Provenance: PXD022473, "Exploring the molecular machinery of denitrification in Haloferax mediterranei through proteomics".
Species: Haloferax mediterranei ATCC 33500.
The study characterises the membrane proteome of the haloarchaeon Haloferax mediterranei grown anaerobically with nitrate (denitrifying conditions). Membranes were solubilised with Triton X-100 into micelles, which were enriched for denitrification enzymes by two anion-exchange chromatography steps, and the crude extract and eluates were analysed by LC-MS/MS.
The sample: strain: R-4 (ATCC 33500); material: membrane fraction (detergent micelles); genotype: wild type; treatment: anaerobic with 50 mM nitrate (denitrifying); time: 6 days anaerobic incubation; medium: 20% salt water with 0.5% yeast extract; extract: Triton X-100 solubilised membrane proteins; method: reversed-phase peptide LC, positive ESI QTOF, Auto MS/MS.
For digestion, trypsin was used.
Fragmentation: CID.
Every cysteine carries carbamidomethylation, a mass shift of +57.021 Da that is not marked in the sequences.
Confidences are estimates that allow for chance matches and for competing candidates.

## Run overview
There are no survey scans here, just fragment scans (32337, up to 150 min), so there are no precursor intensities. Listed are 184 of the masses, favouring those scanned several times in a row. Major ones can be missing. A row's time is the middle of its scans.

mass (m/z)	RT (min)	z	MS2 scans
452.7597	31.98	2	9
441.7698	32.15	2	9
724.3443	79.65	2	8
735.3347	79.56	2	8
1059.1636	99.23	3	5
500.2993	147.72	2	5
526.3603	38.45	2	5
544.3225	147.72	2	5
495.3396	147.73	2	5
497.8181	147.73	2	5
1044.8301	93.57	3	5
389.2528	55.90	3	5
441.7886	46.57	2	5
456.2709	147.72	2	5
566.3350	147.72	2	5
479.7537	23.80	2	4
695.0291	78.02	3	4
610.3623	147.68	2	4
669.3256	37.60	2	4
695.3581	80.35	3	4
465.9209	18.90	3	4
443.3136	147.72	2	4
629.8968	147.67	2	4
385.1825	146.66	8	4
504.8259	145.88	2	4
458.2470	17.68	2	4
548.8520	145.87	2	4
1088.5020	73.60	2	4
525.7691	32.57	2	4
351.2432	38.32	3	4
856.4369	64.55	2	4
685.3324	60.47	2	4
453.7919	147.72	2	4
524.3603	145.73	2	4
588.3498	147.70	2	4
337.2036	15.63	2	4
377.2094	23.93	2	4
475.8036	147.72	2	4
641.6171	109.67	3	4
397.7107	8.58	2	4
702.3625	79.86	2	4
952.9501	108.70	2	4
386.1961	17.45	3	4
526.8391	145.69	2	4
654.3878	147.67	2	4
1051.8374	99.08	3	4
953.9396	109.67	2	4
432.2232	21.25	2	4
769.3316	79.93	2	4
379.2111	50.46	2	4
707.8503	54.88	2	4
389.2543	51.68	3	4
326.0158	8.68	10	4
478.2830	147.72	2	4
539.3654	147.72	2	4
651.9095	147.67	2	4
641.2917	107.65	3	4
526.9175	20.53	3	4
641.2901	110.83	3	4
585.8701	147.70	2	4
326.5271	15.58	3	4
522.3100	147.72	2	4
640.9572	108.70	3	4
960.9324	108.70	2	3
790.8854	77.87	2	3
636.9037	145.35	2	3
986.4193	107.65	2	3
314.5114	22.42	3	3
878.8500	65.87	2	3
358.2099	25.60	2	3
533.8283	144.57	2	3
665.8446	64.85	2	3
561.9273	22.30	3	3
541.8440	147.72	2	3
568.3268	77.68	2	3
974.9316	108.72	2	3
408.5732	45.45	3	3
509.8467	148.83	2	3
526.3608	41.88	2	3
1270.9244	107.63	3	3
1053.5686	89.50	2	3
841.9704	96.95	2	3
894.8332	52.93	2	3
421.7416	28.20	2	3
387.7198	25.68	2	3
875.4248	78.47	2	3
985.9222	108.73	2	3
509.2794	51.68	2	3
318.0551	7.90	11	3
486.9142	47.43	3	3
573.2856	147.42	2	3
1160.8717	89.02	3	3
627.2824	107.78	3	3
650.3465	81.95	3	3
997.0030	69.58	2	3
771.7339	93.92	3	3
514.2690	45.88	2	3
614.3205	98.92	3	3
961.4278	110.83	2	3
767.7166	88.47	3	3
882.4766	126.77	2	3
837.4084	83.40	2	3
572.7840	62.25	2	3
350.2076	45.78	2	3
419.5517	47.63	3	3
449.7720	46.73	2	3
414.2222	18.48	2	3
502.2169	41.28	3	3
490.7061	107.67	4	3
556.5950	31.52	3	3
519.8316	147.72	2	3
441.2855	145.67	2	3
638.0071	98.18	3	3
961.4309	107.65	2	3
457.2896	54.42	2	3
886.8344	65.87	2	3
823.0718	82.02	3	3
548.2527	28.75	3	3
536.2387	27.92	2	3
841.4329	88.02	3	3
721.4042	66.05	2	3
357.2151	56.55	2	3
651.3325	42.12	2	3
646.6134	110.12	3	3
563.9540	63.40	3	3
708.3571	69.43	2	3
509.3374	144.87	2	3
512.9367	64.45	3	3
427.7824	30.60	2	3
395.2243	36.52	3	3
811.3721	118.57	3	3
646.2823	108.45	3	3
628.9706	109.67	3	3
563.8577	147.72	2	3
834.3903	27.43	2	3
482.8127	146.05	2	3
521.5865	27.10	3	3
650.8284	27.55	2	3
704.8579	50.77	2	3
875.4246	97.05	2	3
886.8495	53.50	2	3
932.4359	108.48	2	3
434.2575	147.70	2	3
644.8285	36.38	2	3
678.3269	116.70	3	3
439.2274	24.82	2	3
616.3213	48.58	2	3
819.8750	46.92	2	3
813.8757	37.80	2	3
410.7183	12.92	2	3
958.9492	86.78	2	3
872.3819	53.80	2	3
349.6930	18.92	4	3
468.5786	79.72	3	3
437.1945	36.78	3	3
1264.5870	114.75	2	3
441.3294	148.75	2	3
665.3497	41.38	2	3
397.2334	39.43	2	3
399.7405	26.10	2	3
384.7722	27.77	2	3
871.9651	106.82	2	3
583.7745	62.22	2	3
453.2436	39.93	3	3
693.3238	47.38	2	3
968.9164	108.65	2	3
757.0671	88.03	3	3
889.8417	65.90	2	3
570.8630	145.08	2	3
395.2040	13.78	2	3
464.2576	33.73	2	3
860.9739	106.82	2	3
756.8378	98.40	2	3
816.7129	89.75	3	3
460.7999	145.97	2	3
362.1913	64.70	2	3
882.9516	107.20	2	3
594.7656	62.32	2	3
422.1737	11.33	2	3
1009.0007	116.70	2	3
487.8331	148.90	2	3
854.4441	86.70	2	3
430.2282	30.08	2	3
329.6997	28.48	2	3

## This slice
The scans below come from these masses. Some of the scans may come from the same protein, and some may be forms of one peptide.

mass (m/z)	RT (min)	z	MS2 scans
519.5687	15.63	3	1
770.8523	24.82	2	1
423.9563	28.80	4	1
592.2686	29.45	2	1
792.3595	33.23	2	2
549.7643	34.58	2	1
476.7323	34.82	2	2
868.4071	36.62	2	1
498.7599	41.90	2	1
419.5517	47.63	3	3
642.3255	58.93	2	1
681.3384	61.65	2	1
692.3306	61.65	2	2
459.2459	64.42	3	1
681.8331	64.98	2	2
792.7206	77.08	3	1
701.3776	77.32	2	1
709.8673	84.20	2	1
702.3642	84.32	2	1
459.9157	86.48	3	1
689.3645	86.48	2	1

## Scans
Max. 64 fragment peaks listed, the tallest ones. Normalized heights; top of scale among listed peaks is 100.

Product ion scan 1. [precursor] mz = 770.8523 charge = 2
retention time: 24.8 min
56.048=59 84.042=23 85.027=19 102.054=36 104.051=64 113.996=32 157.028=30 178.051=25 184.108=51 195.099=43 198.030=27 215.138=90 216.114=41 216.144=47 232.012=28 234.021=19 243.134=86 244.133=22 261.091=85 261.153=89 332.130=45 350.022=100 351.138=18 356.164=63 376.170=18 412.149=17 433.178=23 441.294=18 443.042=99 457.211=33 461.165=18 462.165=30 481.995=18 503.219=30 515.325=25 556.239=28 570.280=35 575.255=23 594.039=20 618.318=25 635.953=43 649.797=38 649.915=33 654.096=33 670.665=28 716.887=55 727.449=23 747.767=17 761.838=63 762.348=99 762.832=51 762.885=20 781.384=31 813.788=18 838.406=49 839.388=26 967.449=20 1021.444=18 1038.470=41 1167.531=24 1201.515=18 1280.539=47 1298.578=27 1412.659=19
Plausible peptides:
1) EIMEAEGYNKDNK [99%]
Matched peaks:
261.153,y2
618.318,y5
781.384,y6
838.406,y7
967.449,y8
1038.470,y9
1167.531,y10
1298.578,y11
649.797,y11++
243.134,b2
503.219,b4
1280.539,b11
244.133,y2-NH3
1021.444,y9-NH3
575.255,y10-H2O++
356.164,b3-H2O
556.239,b5-H2O
102.054,a1
215.138,a2
761.838,parent-H2O++
762.348,parent-NH3++
261.091,int. ME
332.130,int. MEA
104.051,M immonium

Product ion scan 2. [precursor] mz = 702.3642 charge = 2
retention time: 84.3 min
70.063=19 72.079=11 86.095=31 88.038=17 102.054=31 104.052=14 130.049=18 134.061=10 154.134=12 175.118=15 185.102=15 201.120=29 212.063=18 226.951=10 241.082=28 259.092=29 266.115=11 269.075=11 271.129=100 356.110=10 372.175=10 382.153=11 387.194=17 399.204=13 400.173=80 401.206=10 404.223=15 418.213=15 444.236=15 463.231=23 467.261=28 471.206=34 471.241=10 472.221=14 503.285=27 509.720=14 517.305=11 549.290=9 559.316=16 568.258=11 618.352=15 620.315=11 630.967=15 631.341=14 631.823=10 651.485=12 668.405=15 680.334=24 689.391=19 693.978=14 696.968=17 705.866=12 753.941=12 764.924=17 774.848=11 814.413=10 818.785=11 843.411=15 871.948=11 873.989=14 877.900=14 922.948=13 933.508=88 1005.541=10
Plausible peptides:
1) (fo)-IEEAPFATLTQR [90%]
Matched peaks:
175.118,y1
404.223,y3
517.305,y4
618.352,y5
689.391,y6
933.508,y8
467.261,y8++
631.823,y11++
271.129,b2
400.173,b3
471.206,b4
568.258,b5
387.194,y3-NH3
372.175,a3
241.082,int. EE-H2O
259.092,int. EE
631.341,int. PFATLT
70.063,P immonium
86.095,L/I immonium
102.054,E immonium

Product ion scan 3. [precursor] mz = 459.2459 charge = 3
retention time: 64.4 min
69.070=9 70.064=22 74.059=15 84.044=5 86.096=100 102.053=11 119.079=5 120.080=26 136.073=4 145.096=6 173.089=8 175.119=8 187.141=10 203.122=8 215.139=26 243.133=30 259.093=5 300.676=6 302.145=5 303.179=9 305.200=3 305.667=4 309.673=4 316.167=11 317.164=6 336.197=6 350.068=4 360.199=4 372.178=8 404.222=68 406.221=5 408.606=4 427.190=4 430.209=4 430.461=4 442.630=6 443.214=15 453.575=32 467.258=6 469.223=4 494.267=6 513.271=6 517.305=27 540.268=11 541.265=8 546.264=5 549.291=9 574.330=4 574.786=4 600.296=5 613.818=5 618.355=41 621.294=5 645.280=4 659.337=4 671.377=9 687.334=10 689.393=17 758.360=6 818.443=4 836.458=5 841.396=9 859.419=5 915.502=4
Compared with scan 2, the neutral mass is about 28.00 Da lighter. The peaks in common include that scan's y1, y3, y4, y5, y6 and y8++. Shifted by that mass: scan 2's b2 to 243.133, b3 to 372.178, b4 to 443.214, b5 to 540.268.
Plausible peptides:
1) IEEAPFATLTQR [99%]
Matched peaks:
175.119,y1
303.179,y2
404.222,y3
517.305,y4
618.355,y5
689.393,y6
836.458,y7
467.258,y8++
243.133,b2
372.178,b3
443.214,b4
540.268,b5
687.334,b6
758.360,b7
859.419,b8
300.676,y5-H2O++
671.377,y6-H2O
336.197,y6-H2O++
818.443,y7-H2O
915.502,y8-H2O
494.267,y9-NH3++
841.396,b8-H2O
215.139,a2
659.337,a6
453.575,parent-NH3+++
259.093,int. EE
316.167,int. APF
70.064,P immonium
74.059,T immonium
84.044,E-H2O immonium
86.096,L/I immonium
120.080,F immonium

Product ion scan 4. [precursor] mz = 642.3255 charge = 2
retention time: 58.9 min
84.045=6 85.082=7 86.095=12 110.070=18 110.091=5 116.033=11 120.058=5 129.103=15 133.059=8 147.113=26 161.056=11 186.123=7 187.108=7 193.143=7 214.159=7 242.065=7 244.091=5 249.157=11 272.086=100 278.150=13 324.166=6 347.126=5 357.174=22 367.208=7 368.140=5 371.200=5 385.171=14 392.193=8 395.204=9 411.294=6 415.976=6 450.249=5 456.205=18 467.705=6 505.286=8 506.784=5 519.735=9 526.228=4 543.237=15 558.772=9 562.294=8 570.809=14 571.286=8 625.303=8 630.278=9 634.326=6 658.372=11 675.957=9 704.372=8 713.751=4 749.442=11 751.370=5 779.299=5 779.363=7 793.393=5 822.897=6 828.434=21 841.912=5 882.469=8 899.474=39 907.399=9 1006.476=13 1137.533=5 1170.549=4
Plausible peptides:
1) (fo)-DQLASVHINMK [90%]
Matched peaks:
147.113,y1
278.150,y2
392.193,y3
505.286,y4
371.200,y6++
828.434,y7
899.474,y8
450.249,y8++
506.784,y9++
570.809,y10++
272.086,b2
385.171,b3
456.205,b4
543.237,b5
779.363,b7
1006.476,b9
1137.533,b10
129.103,y1-H2O
625.303,y5-NH3
562.294,y10-NH3++
368.140,b3-NH3
116.033,a1
244.091,a2
357.174,a3
751.370,a7
187.108,int. SV
324.166,int. SVH
395.204,int. ASVH
84.045,Q-NH3 immonium
86.095,L/I immonium
110.070,H immonium

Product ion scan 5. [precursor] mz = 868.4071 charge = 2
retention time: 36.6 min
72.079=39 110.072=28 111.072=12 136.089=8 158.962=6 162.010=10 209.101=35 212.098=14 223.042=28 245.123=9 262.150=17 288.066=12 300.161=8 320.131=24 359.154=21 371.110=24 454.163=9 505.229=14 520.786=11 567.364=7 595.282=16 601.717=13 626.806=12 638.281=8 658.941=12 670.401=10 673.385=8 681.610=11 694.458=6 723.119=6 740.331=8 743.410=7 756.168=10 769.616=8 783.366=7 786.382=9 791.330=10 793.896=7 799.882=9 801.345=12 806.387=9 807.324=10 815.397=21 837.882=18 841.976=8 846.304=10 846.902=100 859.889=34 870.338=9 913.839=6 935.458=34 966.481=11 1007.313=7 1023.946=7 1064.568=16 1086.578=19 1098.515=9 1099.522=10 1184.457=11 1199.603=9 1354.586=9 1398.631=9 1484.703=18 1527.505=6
Plausible peptides:
1) HAEEK(carb)YPYGINESR [40%]
2) none of these [60%]
Matched peaks:
262.150,y2
505.229,y4
935.458,y8
1098.515,y9
1398.631,y11
799.882,y13++
209.101,b2
638.281,b5
801.345,b6
245.123,y2-NH3
626.806,y10-NH3++
320.131,b3-H2O
859.889,parent-NH3++
595.282,int. K(carb)YPY
110.072,H immonium
1099.522,y9 isotope

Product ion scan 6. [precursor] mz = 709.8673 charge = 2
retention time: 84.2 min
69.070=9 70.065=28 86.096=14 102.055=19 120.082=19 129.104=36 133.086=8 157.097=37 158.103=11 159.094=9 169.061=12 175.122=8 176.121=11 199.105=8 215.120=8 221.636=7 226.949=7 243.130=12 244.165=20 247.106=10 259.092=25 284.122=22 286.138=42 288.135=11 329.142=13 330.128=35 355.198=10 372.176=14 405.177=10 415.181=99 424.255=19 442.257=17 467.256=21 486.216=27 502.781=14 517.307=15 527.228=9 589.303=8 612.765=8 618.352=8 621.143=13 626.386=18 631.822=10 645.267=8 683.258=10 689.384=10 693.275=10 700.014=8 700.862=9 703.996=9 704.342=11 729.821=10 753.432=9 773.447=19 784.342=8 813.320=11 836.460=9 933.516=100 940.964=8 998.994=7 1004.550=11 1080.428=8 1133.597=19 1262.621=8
Compared with scan 3, the neutral mass is about 43.00 Da heavier. Shared peaks include scan 3's y1, y4, y5, y6, y7 and y8++. Shifted by that mass: that scan's b2 to 286.138, b3 to 415.181, b4 to 486.216.
Plausible peptides:
1) (carb)-IEEAPFATLTQR [90%]
Matched peaks:
175.122,y1
517.307,y4
618.352,y5
689.384,y6
836.460,y7
933.516,y8
467.256,y8++
1004.550,y9
502.781,y9++
1133.597,y10
1262.621,y11
631.822,y11++
157.097,b1
286.138,b2
415.181,b3
486.216,b4
129.104,a1
700.862,parent-H2O++
259.092,int. EE
330.128,int. EEA
70.065,P immonium
86.096,L/I immonium
102.055,E immonium
120.082,F immonium
158.103,b1 isotope

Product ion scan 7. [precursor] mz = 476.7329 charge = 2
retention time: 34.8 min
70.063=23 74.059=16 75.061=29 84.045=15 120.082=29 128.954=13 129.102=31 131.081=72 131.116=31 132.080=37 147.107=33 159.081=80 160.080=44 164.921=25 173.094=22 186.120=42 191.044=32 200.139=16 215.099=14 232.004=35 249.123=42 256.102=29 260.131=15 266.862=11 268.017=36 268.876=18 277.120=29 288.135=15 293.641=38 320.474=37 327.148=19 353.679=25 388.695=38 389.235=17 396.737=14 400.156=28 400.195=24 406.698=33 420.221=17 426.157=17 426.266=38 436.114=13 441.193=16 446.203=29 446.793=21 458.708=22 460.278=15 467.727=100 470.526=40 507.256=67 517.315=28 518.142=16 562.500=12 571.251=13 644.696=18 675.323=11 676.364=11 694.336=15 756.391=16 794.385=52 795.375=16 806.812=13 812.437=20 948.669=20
Plausible peptides:
1) SATWSAMAK [90%]
Matched peaks:
420.221,y4
507.256,y5
794.385,y7
446.203,b4
129.102,y1-H2O
200.139,y2-H2O
675.323,y6-H2O
388.695,y7-H2O++
131.081,a2
467.727,parent-H2O++
74.059,T immonium

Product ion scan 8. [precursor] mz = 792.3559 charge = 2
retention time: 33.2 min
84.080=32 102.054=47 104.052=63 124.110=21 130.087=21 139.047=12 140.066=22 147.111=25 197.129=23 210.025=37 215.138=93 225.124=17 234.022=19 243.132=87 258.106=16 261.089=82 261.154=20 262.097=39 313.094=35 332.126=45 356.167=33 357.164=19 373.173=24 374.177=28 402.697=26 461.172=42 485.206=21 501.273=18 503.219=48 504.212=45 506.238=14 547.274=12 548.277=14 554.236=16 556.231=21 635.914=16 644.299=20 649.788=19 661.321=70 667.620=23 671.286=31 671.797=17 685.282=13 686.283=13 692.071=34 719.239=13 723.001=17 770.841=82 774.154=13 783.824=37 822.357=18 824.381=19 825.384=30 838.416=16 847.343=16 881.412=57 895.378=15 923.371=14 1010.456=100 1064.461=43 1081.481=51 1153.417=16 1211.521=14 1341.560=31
Compared with scan 1, the neutral mass is about 43.01 Da heavier. Shared peaks include that scan's b2, b4 and y2. Moved by the same mass: scan 1's y5 to 661.321, y6 to 824.381, y7 to 881.412, y8 to 1010.456, y9 to 1081.481.
Plausible peptides:
1) EIMEAEGYNK(carb)DNK [90%]
Matched peaks:
147.111,y1
261.154,y2
547.274,y4
661.321,y5
824.381,y6
881.412,y7
1010.456,y8
1081.481,y9
1341.560,y11
671.286,y11++
243.132,b2
374.177,b3
503.219,b4
923.371,b8
130.087,y1-NH3
644.299,y5-NH3
1064.461,y9-NH3
225.124,b2-H2O
485.206,b4-H2O
556.231,b5-H2O
685.282,b6-H2O
102.054,a1
215.138,a2
895.378,a8
783.824,parent-NH3++
258.106,int. AEG
261.089,int. ME
332.126,int. MEA
84.080,K-NH3 immonium
104.052,M immonium

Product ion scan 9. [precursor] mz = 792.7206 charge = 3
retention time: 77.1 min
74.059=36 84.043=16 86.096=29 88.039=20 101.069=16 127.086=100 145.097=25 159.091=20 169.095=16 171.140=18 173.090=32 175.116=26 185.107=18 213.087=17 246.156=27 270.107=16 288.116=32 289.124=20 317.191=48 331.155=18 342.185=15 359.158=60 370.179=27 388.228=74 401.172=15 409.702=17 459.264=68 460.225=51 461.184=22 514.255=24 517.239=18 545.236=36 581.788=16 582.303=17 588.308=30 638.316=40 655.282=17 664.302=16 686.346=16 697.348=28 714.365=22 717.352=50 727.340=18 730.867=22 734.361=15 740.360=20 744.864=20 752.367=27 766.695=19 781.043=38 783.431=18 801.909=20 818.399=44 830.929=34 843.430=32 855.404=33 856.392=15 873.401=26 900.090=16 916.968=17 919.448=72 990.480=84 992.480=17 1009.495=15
Plausible peptides:
1) ATDAWQTVLDNK(carb)ATTEEAAAAR [90%]
Matched peaks:
175.116,y1
246.156,y2
317.191,y3
388.228,y4
459.264,y5
588.308,y6
717.352,y7
818.399,y8
409.702,y8++
919.448,y9
460.225,y9++
990.480,y10
638.316,y12++
752.367,y14++
801.909,y15++
1009.495,y18++
173.090,b2
288.116,b3
359.158,b4
545.236,b5
873.401,b8
843.430,y16-H2O++
270.107,b3-H2O
655.282,b6-H2O
855.404,b8-H2O
856.392,b8-NH3
145.097,a2
517.239,a5
461.184,int. TTEE
74.059,T immonium
84.043,E-H2O immonium
86.096,L/I immonium
88.039,D immonium
101.069,Q immonium
159.091,W immonium

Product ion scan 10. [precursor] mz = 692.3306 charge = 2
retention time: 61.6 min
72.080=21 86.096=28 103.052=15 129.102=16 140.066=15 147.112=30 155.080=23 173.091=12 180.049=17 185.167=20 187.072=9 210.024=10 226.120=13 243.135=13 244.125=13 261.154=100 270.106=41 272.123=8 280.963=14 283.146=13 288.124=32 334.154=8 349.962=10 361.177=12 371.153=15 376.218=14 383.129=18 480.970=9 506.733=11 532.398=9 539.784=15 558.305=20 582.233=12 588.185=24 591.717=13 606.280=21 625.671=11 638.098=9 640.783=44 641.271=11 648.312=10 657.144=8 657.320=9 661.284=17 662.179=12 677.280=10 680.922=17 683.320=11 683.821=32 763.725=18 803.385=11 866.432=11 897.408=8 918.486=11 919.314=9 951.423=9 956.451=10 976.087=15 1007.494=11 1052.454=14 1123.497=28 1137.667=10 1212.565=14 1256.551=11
Plausible peptides:
1) ATDAWQTVLDNK and a sodium ion in place of a proton (+21.982 Da), position not fixed by the fragments [40%]
2) none of these [60%]
Matched peaks:
147.112,y1
261.154,y2
606.280,y10++
173.091,b2
1123.497,b10
129.102,y1-H2O
244.125,y2-NH3
1007.494,y8-H2O
155.080,b2-H2O
270.106,b3-H2O
683.320,parent-H2O++
72.080,V immonium
86.096,L/I immonium

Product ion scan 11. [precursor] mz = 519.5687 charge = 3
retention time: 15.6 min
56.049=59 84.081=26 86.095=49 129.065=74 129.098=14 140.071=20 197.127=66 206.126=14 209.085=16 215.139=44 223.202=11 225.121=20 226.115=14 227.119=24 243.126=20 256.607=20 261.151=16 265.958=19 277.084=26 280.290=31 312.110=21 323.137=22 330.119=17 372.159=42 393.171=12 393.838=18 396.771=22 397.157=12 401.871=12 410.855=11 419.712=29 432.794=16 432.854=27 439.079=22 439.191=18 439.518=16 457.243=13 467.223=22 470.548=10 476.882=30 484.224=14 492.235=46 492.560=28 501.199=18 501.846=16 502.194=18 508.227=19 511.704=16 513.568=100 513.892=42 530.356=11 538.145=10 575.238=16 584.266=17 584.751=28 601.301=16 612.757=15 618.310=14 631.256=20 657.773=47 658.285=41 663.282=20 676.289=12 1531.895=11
Plausible peptides:
1) EIM(ox)EAEGYNKDNK [99%]
Matched peaks:
261.151,y2
618.310,y5
419.712,y7++
484.224,y8++
584.266,y10++
657.773,y11++
601.301,y5-NH3
225.121,b2-H2O
372.159,b3-H2O
501.199,b4-H2O
215.139,a2
513.568,parent-H2O+++
513.892,parent-NH3+++
84.081,K-NH3 immonium
86.095,L/I immonium

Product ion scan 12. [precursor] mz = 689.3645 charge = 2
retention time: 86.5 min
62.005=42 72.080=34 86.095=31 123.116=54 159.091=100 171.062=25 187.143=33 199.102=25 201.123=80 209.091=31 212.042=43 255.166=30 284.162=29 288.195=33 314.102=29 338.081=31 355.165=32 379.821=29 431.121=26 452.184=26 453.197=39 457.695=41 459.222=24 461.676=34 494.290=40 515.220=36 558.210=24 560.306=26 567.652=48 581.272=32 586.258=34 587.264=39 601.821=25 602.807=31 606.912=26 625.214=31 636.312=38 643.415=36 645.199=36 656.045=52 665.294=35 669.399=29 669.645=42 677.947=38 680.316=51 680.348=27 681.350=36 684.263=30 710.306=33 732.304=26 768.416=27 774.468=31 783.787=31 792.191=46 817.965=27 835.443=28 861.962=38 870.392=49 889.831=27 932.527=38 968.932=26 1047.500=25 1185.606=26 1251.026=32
Plausible peptides:
1) SATWSAMAK(carb)ILR [40%]
2) none of these [60%]
Matched peaks:
643.415,y5
774.468,y6
932.527,y8
601.821,y10-NH3++
515.220,b5-H2O
586.258,b6-H2O
1185.606,b11-H2O
86.095,L/I immonium
159.091,W immonium

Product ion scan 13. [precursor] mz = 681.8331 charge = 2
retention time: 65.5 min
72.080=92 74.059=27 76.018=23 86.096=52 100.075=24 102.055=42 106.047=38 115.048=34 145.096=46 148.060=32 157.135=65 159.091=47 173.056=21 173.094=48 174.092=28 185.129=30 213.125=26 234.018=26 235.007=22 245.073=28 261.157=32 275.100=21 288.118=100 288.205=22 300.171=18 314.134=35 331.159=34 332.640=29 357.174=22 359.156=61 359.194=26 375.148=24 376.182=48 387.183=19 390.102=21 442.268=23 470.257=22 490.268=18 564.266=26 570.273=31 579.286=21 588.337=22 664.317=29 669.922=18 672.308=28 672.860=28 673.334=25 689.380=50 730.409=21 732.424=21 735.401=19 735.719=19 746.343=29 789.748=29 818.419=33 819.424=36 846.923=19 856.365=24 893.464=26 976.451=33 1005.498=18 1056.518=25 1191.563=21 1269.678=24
Compared with scan 9, this peptide measures about 1013.49 Da lighter. The peaks in common include scan 9's b2, b3 and b4.
Plausible peptides:
1) ATDAWQ(deam)TVLDNK [98%]
Matched peaks:
261.157,y2
376.182,y3
588.337,y5
689.380,y6
818.419,y7
173.094,b2
288.118,b3
359.156,b4
145.096,a2
331.159,a4
72.080,V immonium
74.059,T immonium
86.096,L/I immonium
159.091,W immonium

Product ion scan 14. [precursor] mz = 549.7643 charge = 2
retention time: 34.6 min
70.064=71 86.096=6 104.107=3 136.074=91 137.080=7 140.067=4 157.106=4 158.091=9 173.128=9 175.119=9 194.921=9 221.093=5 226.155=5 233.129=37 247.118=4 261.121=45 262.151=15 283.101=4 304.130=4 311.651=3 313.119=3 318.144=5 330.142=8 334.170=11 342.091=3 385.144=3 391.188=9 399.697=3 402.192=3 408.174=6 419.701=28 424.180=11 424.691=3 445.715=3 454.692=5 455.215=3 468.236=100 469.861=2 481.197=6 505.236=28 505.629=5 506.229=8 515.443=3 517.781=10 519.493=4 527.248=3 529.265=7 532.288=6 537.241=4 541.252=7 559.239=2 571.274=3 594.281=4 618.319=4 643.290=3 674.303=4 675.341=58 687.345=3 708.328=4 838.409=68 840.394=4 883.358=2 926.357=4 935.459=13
Plausible peptides:
1) YPYGINESR [99%]
Matched peaks:
175.119,y1
262.151,y2
391.188,y3
505.236,y4
618.319,y5
675.341,y6
838.409,y7
419.701,y7++
935.459,y8
468.236,y8++
261.121,b2
424.180,b3
594.281,b5
708.328,b6
157.106,y1-H2O
158.091,y1-NH3
233.129,a2
541.252,parent-NH3++
221.093,int. YG
318.144,int. PYG
70.064,P immonium
86.096,L/I immonium
136.074,Y immonium
137.080,Y immonium isotope

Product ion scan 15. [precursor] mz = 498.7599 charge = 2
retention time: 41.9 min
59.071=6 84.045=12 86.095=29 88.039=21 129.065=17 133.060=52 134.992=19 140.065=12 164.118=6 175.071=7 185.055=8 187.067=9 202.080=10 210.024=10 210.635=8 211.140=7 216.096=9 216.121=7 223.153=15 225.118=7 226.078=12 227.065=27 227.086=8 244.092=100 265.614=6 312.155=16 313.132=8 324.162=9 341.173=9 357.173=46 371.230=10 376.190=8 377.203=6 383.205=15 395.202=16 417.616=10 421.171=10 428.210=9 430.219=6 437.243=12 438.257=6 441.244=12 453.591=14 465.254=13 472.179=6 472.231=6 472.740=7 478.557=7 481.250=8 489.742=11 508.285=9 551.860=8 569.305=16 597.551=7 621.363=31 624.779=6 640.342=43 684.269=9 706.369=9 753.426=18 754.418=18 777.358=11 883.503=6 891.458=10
Plausible peptides:
1) DQLASVHIN [99%]
Matched peaks:
133.060,y1
383.205,y3
569.305,y5
640.342,y6
753.426,y7
441.244,y8++
244.092,b2
357.173,b3
428.210,b4
376.190,b7++
312.155,y6-NH3++
226.078,b2-H2O
227.065,b2-NH3
88.039,a1
216.096,a2
371.230,int. LASV
395.202,int. ASVH
84.045,Q-NH3 immonium
86.095,L/I immonium

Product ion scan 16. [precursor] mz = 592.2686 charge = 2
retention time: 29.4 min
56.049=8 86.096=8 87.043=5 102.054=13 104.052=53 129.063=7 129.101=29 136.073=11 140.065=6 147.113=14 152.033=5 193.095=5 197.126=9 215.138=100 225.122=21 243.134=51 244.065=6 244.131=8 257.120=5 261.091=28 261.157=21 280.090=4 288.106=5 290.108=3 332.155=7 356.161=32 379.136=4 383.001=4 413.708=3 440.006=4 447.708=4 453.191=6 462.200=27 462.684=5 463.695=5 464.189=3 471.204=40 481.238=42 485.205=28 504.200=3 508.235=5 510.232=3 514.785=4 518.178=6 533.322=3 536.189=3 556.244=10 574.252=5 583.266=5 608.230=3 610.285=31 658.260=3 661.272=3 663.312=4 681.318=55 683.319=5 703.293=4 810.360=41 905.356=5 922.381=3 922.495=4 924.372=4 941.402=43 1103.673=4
Against scan 1, the neutral mass is about 357.17 Da lighter. Recurring here: scan 1's b2 and y2. Moved by the same mass: that scan's y7 to 481.238 (y4 here), y8 to 610.285 (y5 here), y9 to 681.318 (y6 here), y10 to 810.360 (y7 here), y11 to 941.402 (y8 here).
Plausible peptides:
1) EIMEAEGYNK [99%]
Matched peaks:
147.113,y1
261.157,y2
481.238,y4
610.285,y5
681.318,y6
810.360,y7
941.402,y8
471.204,y8++
243.134,b2
574.252,b5
703.293,b6
129.101,y1-H2O
244.131,y2-NH3
663.312,y6-H2O
332.155,y6-H2O++
924.372,y8-NH3
462.200,y8-H2O++
225.122,b2-H2O
356.161,b3-H2O
485.205,b4-H2O
556.244,b5-H2O
102.054,a1
215.138,a2
583.266,parent-H2O++
261.091,int. ME
86.096,L/I immonium
104.052,M immonium
136.073,Y immonium

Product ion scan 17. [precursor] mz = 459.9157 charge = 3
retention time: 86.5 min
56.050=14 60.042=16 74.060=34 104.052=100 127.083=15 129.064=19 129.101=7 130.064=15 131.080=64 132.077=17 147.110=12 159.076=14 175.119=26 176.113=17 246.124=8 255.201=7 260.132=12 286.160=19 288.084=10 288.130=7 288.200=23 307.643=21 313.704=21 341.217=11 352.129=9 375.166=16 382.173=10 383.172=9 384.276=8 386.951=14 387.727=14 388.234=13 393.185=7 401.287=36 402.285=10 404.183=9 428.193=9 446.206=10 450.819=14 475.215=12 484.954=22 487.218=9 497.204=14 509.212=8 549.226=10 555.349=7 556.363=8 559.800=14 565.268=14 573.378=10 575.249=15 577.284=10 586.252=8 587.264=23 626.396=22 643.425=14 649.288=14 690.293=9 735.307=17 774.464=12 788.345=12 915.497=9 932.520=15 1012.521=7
Plausible peptides:
1) SATWSAMAK(carb)ILR [90%]
Matched peaks:
175.119,y1
288.200,y2
401.287,y3
643.425,y5
774.464,y6
932.520,y8
559.800,y9++
159.076,b2
446.206,b4
735.307,b7
626.396,y5-NH3
313.704,y5-NH3++
915.497,y8-NH3
428.193,b4-H2O
586.252,b6-H2O
788.345,b8-H2O
131.080,a2
375.166,int. TWS
74.060,T immonium
104.052,M immonium

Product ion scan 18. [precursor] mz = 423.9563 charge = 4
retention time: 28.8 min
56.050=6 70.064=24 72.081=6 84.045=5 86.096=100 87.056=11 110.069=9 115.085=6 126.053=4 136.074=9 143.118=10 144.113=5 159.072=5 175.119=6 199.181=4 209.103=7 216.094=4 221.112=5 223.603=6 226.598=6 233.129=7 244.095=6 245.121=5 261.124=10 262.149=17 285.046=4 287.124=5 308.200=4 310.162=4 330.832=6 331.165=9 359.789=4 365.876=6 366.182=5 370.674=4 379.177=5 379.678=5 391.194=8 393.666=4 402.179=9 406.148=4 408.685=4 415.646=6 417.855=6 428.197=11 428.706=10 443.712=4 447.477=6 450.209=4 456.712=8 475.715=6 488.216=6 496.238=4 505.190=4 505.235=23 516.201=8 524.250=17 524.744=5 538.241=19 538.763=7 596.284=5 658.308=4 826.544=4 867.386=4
Relative to scan 14, this peptide measures about 594.28 Da heavier. Shared peaks include that scan's y1, y2, y3 and y4.
Plausible peptides:
1) HAEEKYPYGINESR [99%]
Matched peaks:
175.119,y1
262.149,y2
391.194,y3
505.235,y4
209.103,b2
379.678,b6++
428.197,b7++
538.241,b9++
245.121,y2-NH3
488.216,y4-NH3
658.308,y6-NH3
370.674,b6-H2O++
233.129,int. YP-CO
244.095,int. NE
261.124,int. YP
70.064,P immonium
84.045,E-H2O immonium
86.096,L/I immonium
87.056,N immonium
110.069,H immonium
136.074,Y immonium

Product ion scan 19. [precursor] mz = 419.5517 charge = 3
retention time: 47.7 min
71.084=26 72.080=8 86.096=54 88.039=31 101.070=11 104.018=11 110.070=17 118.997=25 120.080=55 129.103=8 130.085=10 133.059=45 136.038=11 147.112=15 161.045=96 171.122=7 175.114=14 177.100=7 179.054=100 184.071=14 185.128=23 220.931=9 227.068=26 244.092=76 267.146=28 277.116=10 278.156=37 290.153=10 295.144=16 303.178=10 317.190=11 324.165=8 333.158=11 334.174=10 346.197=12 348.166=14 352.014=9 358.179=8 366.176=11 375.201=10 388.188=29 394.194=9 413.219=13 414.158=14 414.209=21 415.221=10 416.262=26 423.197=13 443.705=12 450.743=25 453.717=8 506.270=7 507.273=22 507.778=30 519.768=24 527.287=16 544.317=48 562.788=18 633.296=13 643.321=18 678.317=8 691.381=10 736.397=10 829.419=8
Against scan 15, the neutral mass is about 260.13 Da heavier. The peaks in common include that scan's b2. Shifted by that mass: that scan's y3 to 643.321 (y5 here), y5 to 829.419 (y7 here).
Plausible peptides:
1) DQLASVHIN(deam)MK [90%]
Matched peaks:
147.112,y1
278.156,y2
506.270,y4
643.321,y5
829.419,y7
415.221,y7++
507.273,y9++
244.092,b2
129.103,y1-H2O
130.085,y1-NH3
562.788,y10-NH3++
227.068,b2-NH3
88.039,a1
324.165,int. SVH
366.176,int. HIN(deam)
72.080,V immonium
86.096,L/I immonium
101.070,Q immonium
110.070,H immonium

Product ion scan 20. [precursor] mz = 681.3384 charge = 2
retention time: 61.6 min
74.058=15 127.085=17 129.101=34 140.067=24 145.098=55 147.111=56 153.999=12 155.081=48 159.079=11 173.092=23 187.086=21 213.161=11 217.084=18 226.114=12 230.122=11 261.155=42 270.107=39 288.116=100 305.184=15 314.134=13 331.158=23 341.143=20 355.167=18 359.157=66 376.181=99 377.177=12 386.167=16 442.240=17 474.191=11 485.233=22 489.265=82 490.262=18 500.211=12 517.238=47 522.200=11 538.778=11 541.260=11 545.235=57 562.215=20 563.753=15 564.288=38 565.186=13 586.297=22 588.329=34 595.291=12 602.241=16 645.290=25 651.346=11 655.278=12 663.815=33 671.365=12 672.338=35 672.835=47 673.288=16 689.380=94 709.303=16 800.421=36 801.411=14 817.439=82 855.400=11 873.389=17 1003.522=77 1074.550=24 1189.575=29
Compared with scan 13, the neutral mass is about 0.99 Da lighter. Recurring here: scan 13's b2, b3, b4, y2, y3, y5 and y6. Shifted by that mass: scan 13's y7 to 817.439.
Plausible peptides:
1) ATDAWQTVLDNK [99%]
Matched peaks:
147.111,y1
261.155,y2
376.181,y3
489.265,y4
588.329,y5
689.380,y6
817.439,y7
1003.522,y8
1074.550,y9
1189.575,y10
595.291,y10++
173.092,b2
288.116,b3
359.157,b4
545.235,b5
673.288,b6
129.101,y1-H2O
671.365,y6-H2O
800.421,y7-NH3
586.297,y10-H2O++
155.081,b2-H2O
270.107,b3-H2O
341.143,b4-H2O
655.278,b6-H2O
855.400,b8-H2O
145.098,a2
331.158,a4
517.238,a5
672.338,parent-H2O++
672.835,parent-NH3++
213.161,int. VL

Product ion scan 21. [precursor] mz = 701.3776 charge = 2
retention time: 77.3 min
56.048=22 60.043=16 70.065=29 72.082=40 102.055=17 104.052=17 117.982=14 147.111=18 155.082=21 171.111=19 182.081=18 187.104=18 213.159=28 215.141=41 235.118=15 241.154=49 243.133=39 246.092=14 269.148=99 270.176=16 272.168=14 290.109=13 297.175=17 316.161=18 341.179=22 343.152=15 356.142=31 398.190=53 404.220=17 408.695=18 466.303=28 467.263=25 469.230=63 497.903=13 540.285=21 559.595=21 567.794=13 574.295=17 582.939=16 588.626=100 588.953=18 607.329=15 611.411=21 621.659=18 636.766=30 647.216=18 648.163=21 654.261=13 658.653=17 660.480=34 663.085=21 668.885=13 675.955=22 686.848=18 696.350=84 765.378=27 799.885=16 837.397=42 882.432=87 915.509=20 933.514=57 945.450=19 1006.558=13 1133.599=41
Plausible peptides: not identified

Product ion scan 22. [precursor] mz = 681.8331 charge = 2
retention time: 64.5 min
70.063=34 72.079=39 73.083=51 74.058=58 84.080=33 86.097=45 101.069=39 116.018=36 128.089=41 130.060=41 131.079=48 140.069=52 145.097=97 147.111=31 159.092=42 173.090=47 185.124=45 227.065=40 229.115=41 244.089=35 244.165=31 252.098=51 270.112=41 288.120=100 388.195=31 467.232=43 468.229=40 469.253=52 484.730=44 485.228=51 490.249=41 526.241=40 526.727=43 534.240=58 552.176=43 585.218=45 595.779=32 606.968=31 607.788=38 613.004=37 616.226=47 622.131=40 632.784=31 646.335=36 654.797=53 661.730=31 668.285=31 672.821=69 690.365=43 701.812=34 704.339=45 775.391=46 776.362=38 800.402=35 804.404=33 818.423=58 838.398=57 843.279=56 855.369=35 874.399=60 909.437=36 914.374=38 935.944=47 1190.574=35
The same precursor as scan 13. A modification may sit on another residue here, which would move the fragments between the two sites. Shared peaks include scan 13's b2, b3 and y7.
Plausible peptides:
1) ATDAWQTVLDN(deam)K [98%]
Matched peaks:
147.111,y1
490.249,y4
690.365,y6
818.423,y7
1190.574,y10
595.779,y10++
173.090,b2
288.120,b3
800.402,y7-H2O
270.112,b3-H2O
145.097,a2
672.821,parent-H2O++
72.079,V immonium
84.080,K-NH3 immonium
86.097,L/I immonium
101.069,Q immonium
159.092,W immonium

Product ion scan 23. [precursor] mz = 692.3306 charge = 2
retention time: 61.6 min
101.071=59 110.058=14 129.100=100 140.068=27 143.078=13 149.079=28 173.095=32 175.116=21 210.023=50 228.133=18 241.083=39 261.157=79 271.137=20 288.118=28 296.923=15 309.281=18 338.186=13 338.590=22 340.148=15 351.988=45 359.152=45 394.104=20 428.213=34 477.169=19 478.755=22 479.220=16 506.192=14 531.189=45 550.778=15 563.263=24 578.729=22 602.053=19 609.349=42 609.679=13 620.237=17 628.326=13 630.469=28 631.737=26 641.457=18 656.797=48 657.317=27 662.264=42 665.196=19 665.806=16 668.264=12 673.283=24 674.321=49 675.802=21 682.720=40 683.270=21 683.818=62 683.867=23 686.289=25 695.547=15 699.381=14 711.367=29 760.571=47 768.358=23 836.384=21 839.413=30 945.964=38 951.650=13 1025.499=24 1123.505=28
Against scan 20, this peptide measures about 21.98 Da heavier. The peaks in common include that scan's b2, b3, b4, b6 and y2. Moved by the same mass: scan 20's y6 to 711.367, y7 to 839.413, y8 to 1025.499.
Plausible peptides:
1) ATDAWQTVLDNK plus a sodium ion in place of a proton (+21.982 Da), site not determined [90%]
Matched peaks:
261.157,y2
711.367,y6
839.413,y7
1025.499,y8
173.095,b2
288.118,b3
359.152,b4
673.283,b6
1123.505,b10
129.100,y1-H2O
683.818,parent-NH3++
101.071,Q immonium

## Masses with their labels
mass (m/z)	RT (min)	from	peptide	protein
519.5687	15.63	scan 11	EIM(ox)EAEGYNKDNK	dppA
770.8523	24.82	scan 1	EIMEAEGYNKDNK	dppA
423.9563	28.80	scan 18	HAEEKYPYGINESR	dppA
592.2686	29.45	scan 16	EIMEAEGYNK	dppA
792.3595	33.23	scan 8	EIMEAEGYNK(carb)DNK	dppA
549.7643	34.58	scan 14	YPYGINESR	dppA
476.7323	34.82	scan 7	SATWSAMAK	dppA
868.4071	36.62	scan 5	HAEEK(carb)YPYGINESR (only a guess)	dppA, if the peptide is right
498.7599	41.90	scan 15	DQLASVHIN	dppA
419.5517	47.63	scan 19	DQLASVHIN(deam)MK	dppA
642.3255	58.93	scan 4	(fo)-DQLASVHINMK	dppA
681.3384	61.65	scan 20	ATDAWQTVLDNK	dppA
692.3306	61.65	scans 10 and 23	ATDAWQTVLDNK with a sodium ion in place of a proton (+21.982 Da) (unlocalised)	dppA
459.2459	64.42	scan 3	IEEAPFATLTQR	dppA
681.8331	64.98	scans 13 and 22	ATDAWQ(deam)TVLDNK	dppA
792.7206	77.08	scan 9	ATDAWQTVLDNK(carb)ATTEEAAAAR	dppA
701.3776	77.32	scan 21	no label	-
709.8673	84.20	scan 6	(carb)-IEEAPFATLTQR	dppA
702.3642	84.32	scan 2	(fo)-IEEAPFATLTQR	dppA
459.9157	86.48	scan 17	SATWSAMAK(carb)ILR	dppA
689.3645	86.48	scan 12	SATWSAMAK(carb)ILR (only a guess)	dppA, if the peptide is right

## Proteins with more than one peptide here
- Scans 1, 2, 3, 4, 6, 7, 8, 9, 11, 13, 14, 15, 16, 17, 18, 19, 20, 22 and 23: 11 peptides of ABC transporter substrate-binding protein (dppA, I3R0P6). These scans cover residues 405-418, 424-436, 446-480 and 537-558 of its 615 residues. Scans 5, 10 and 12 may belong here too.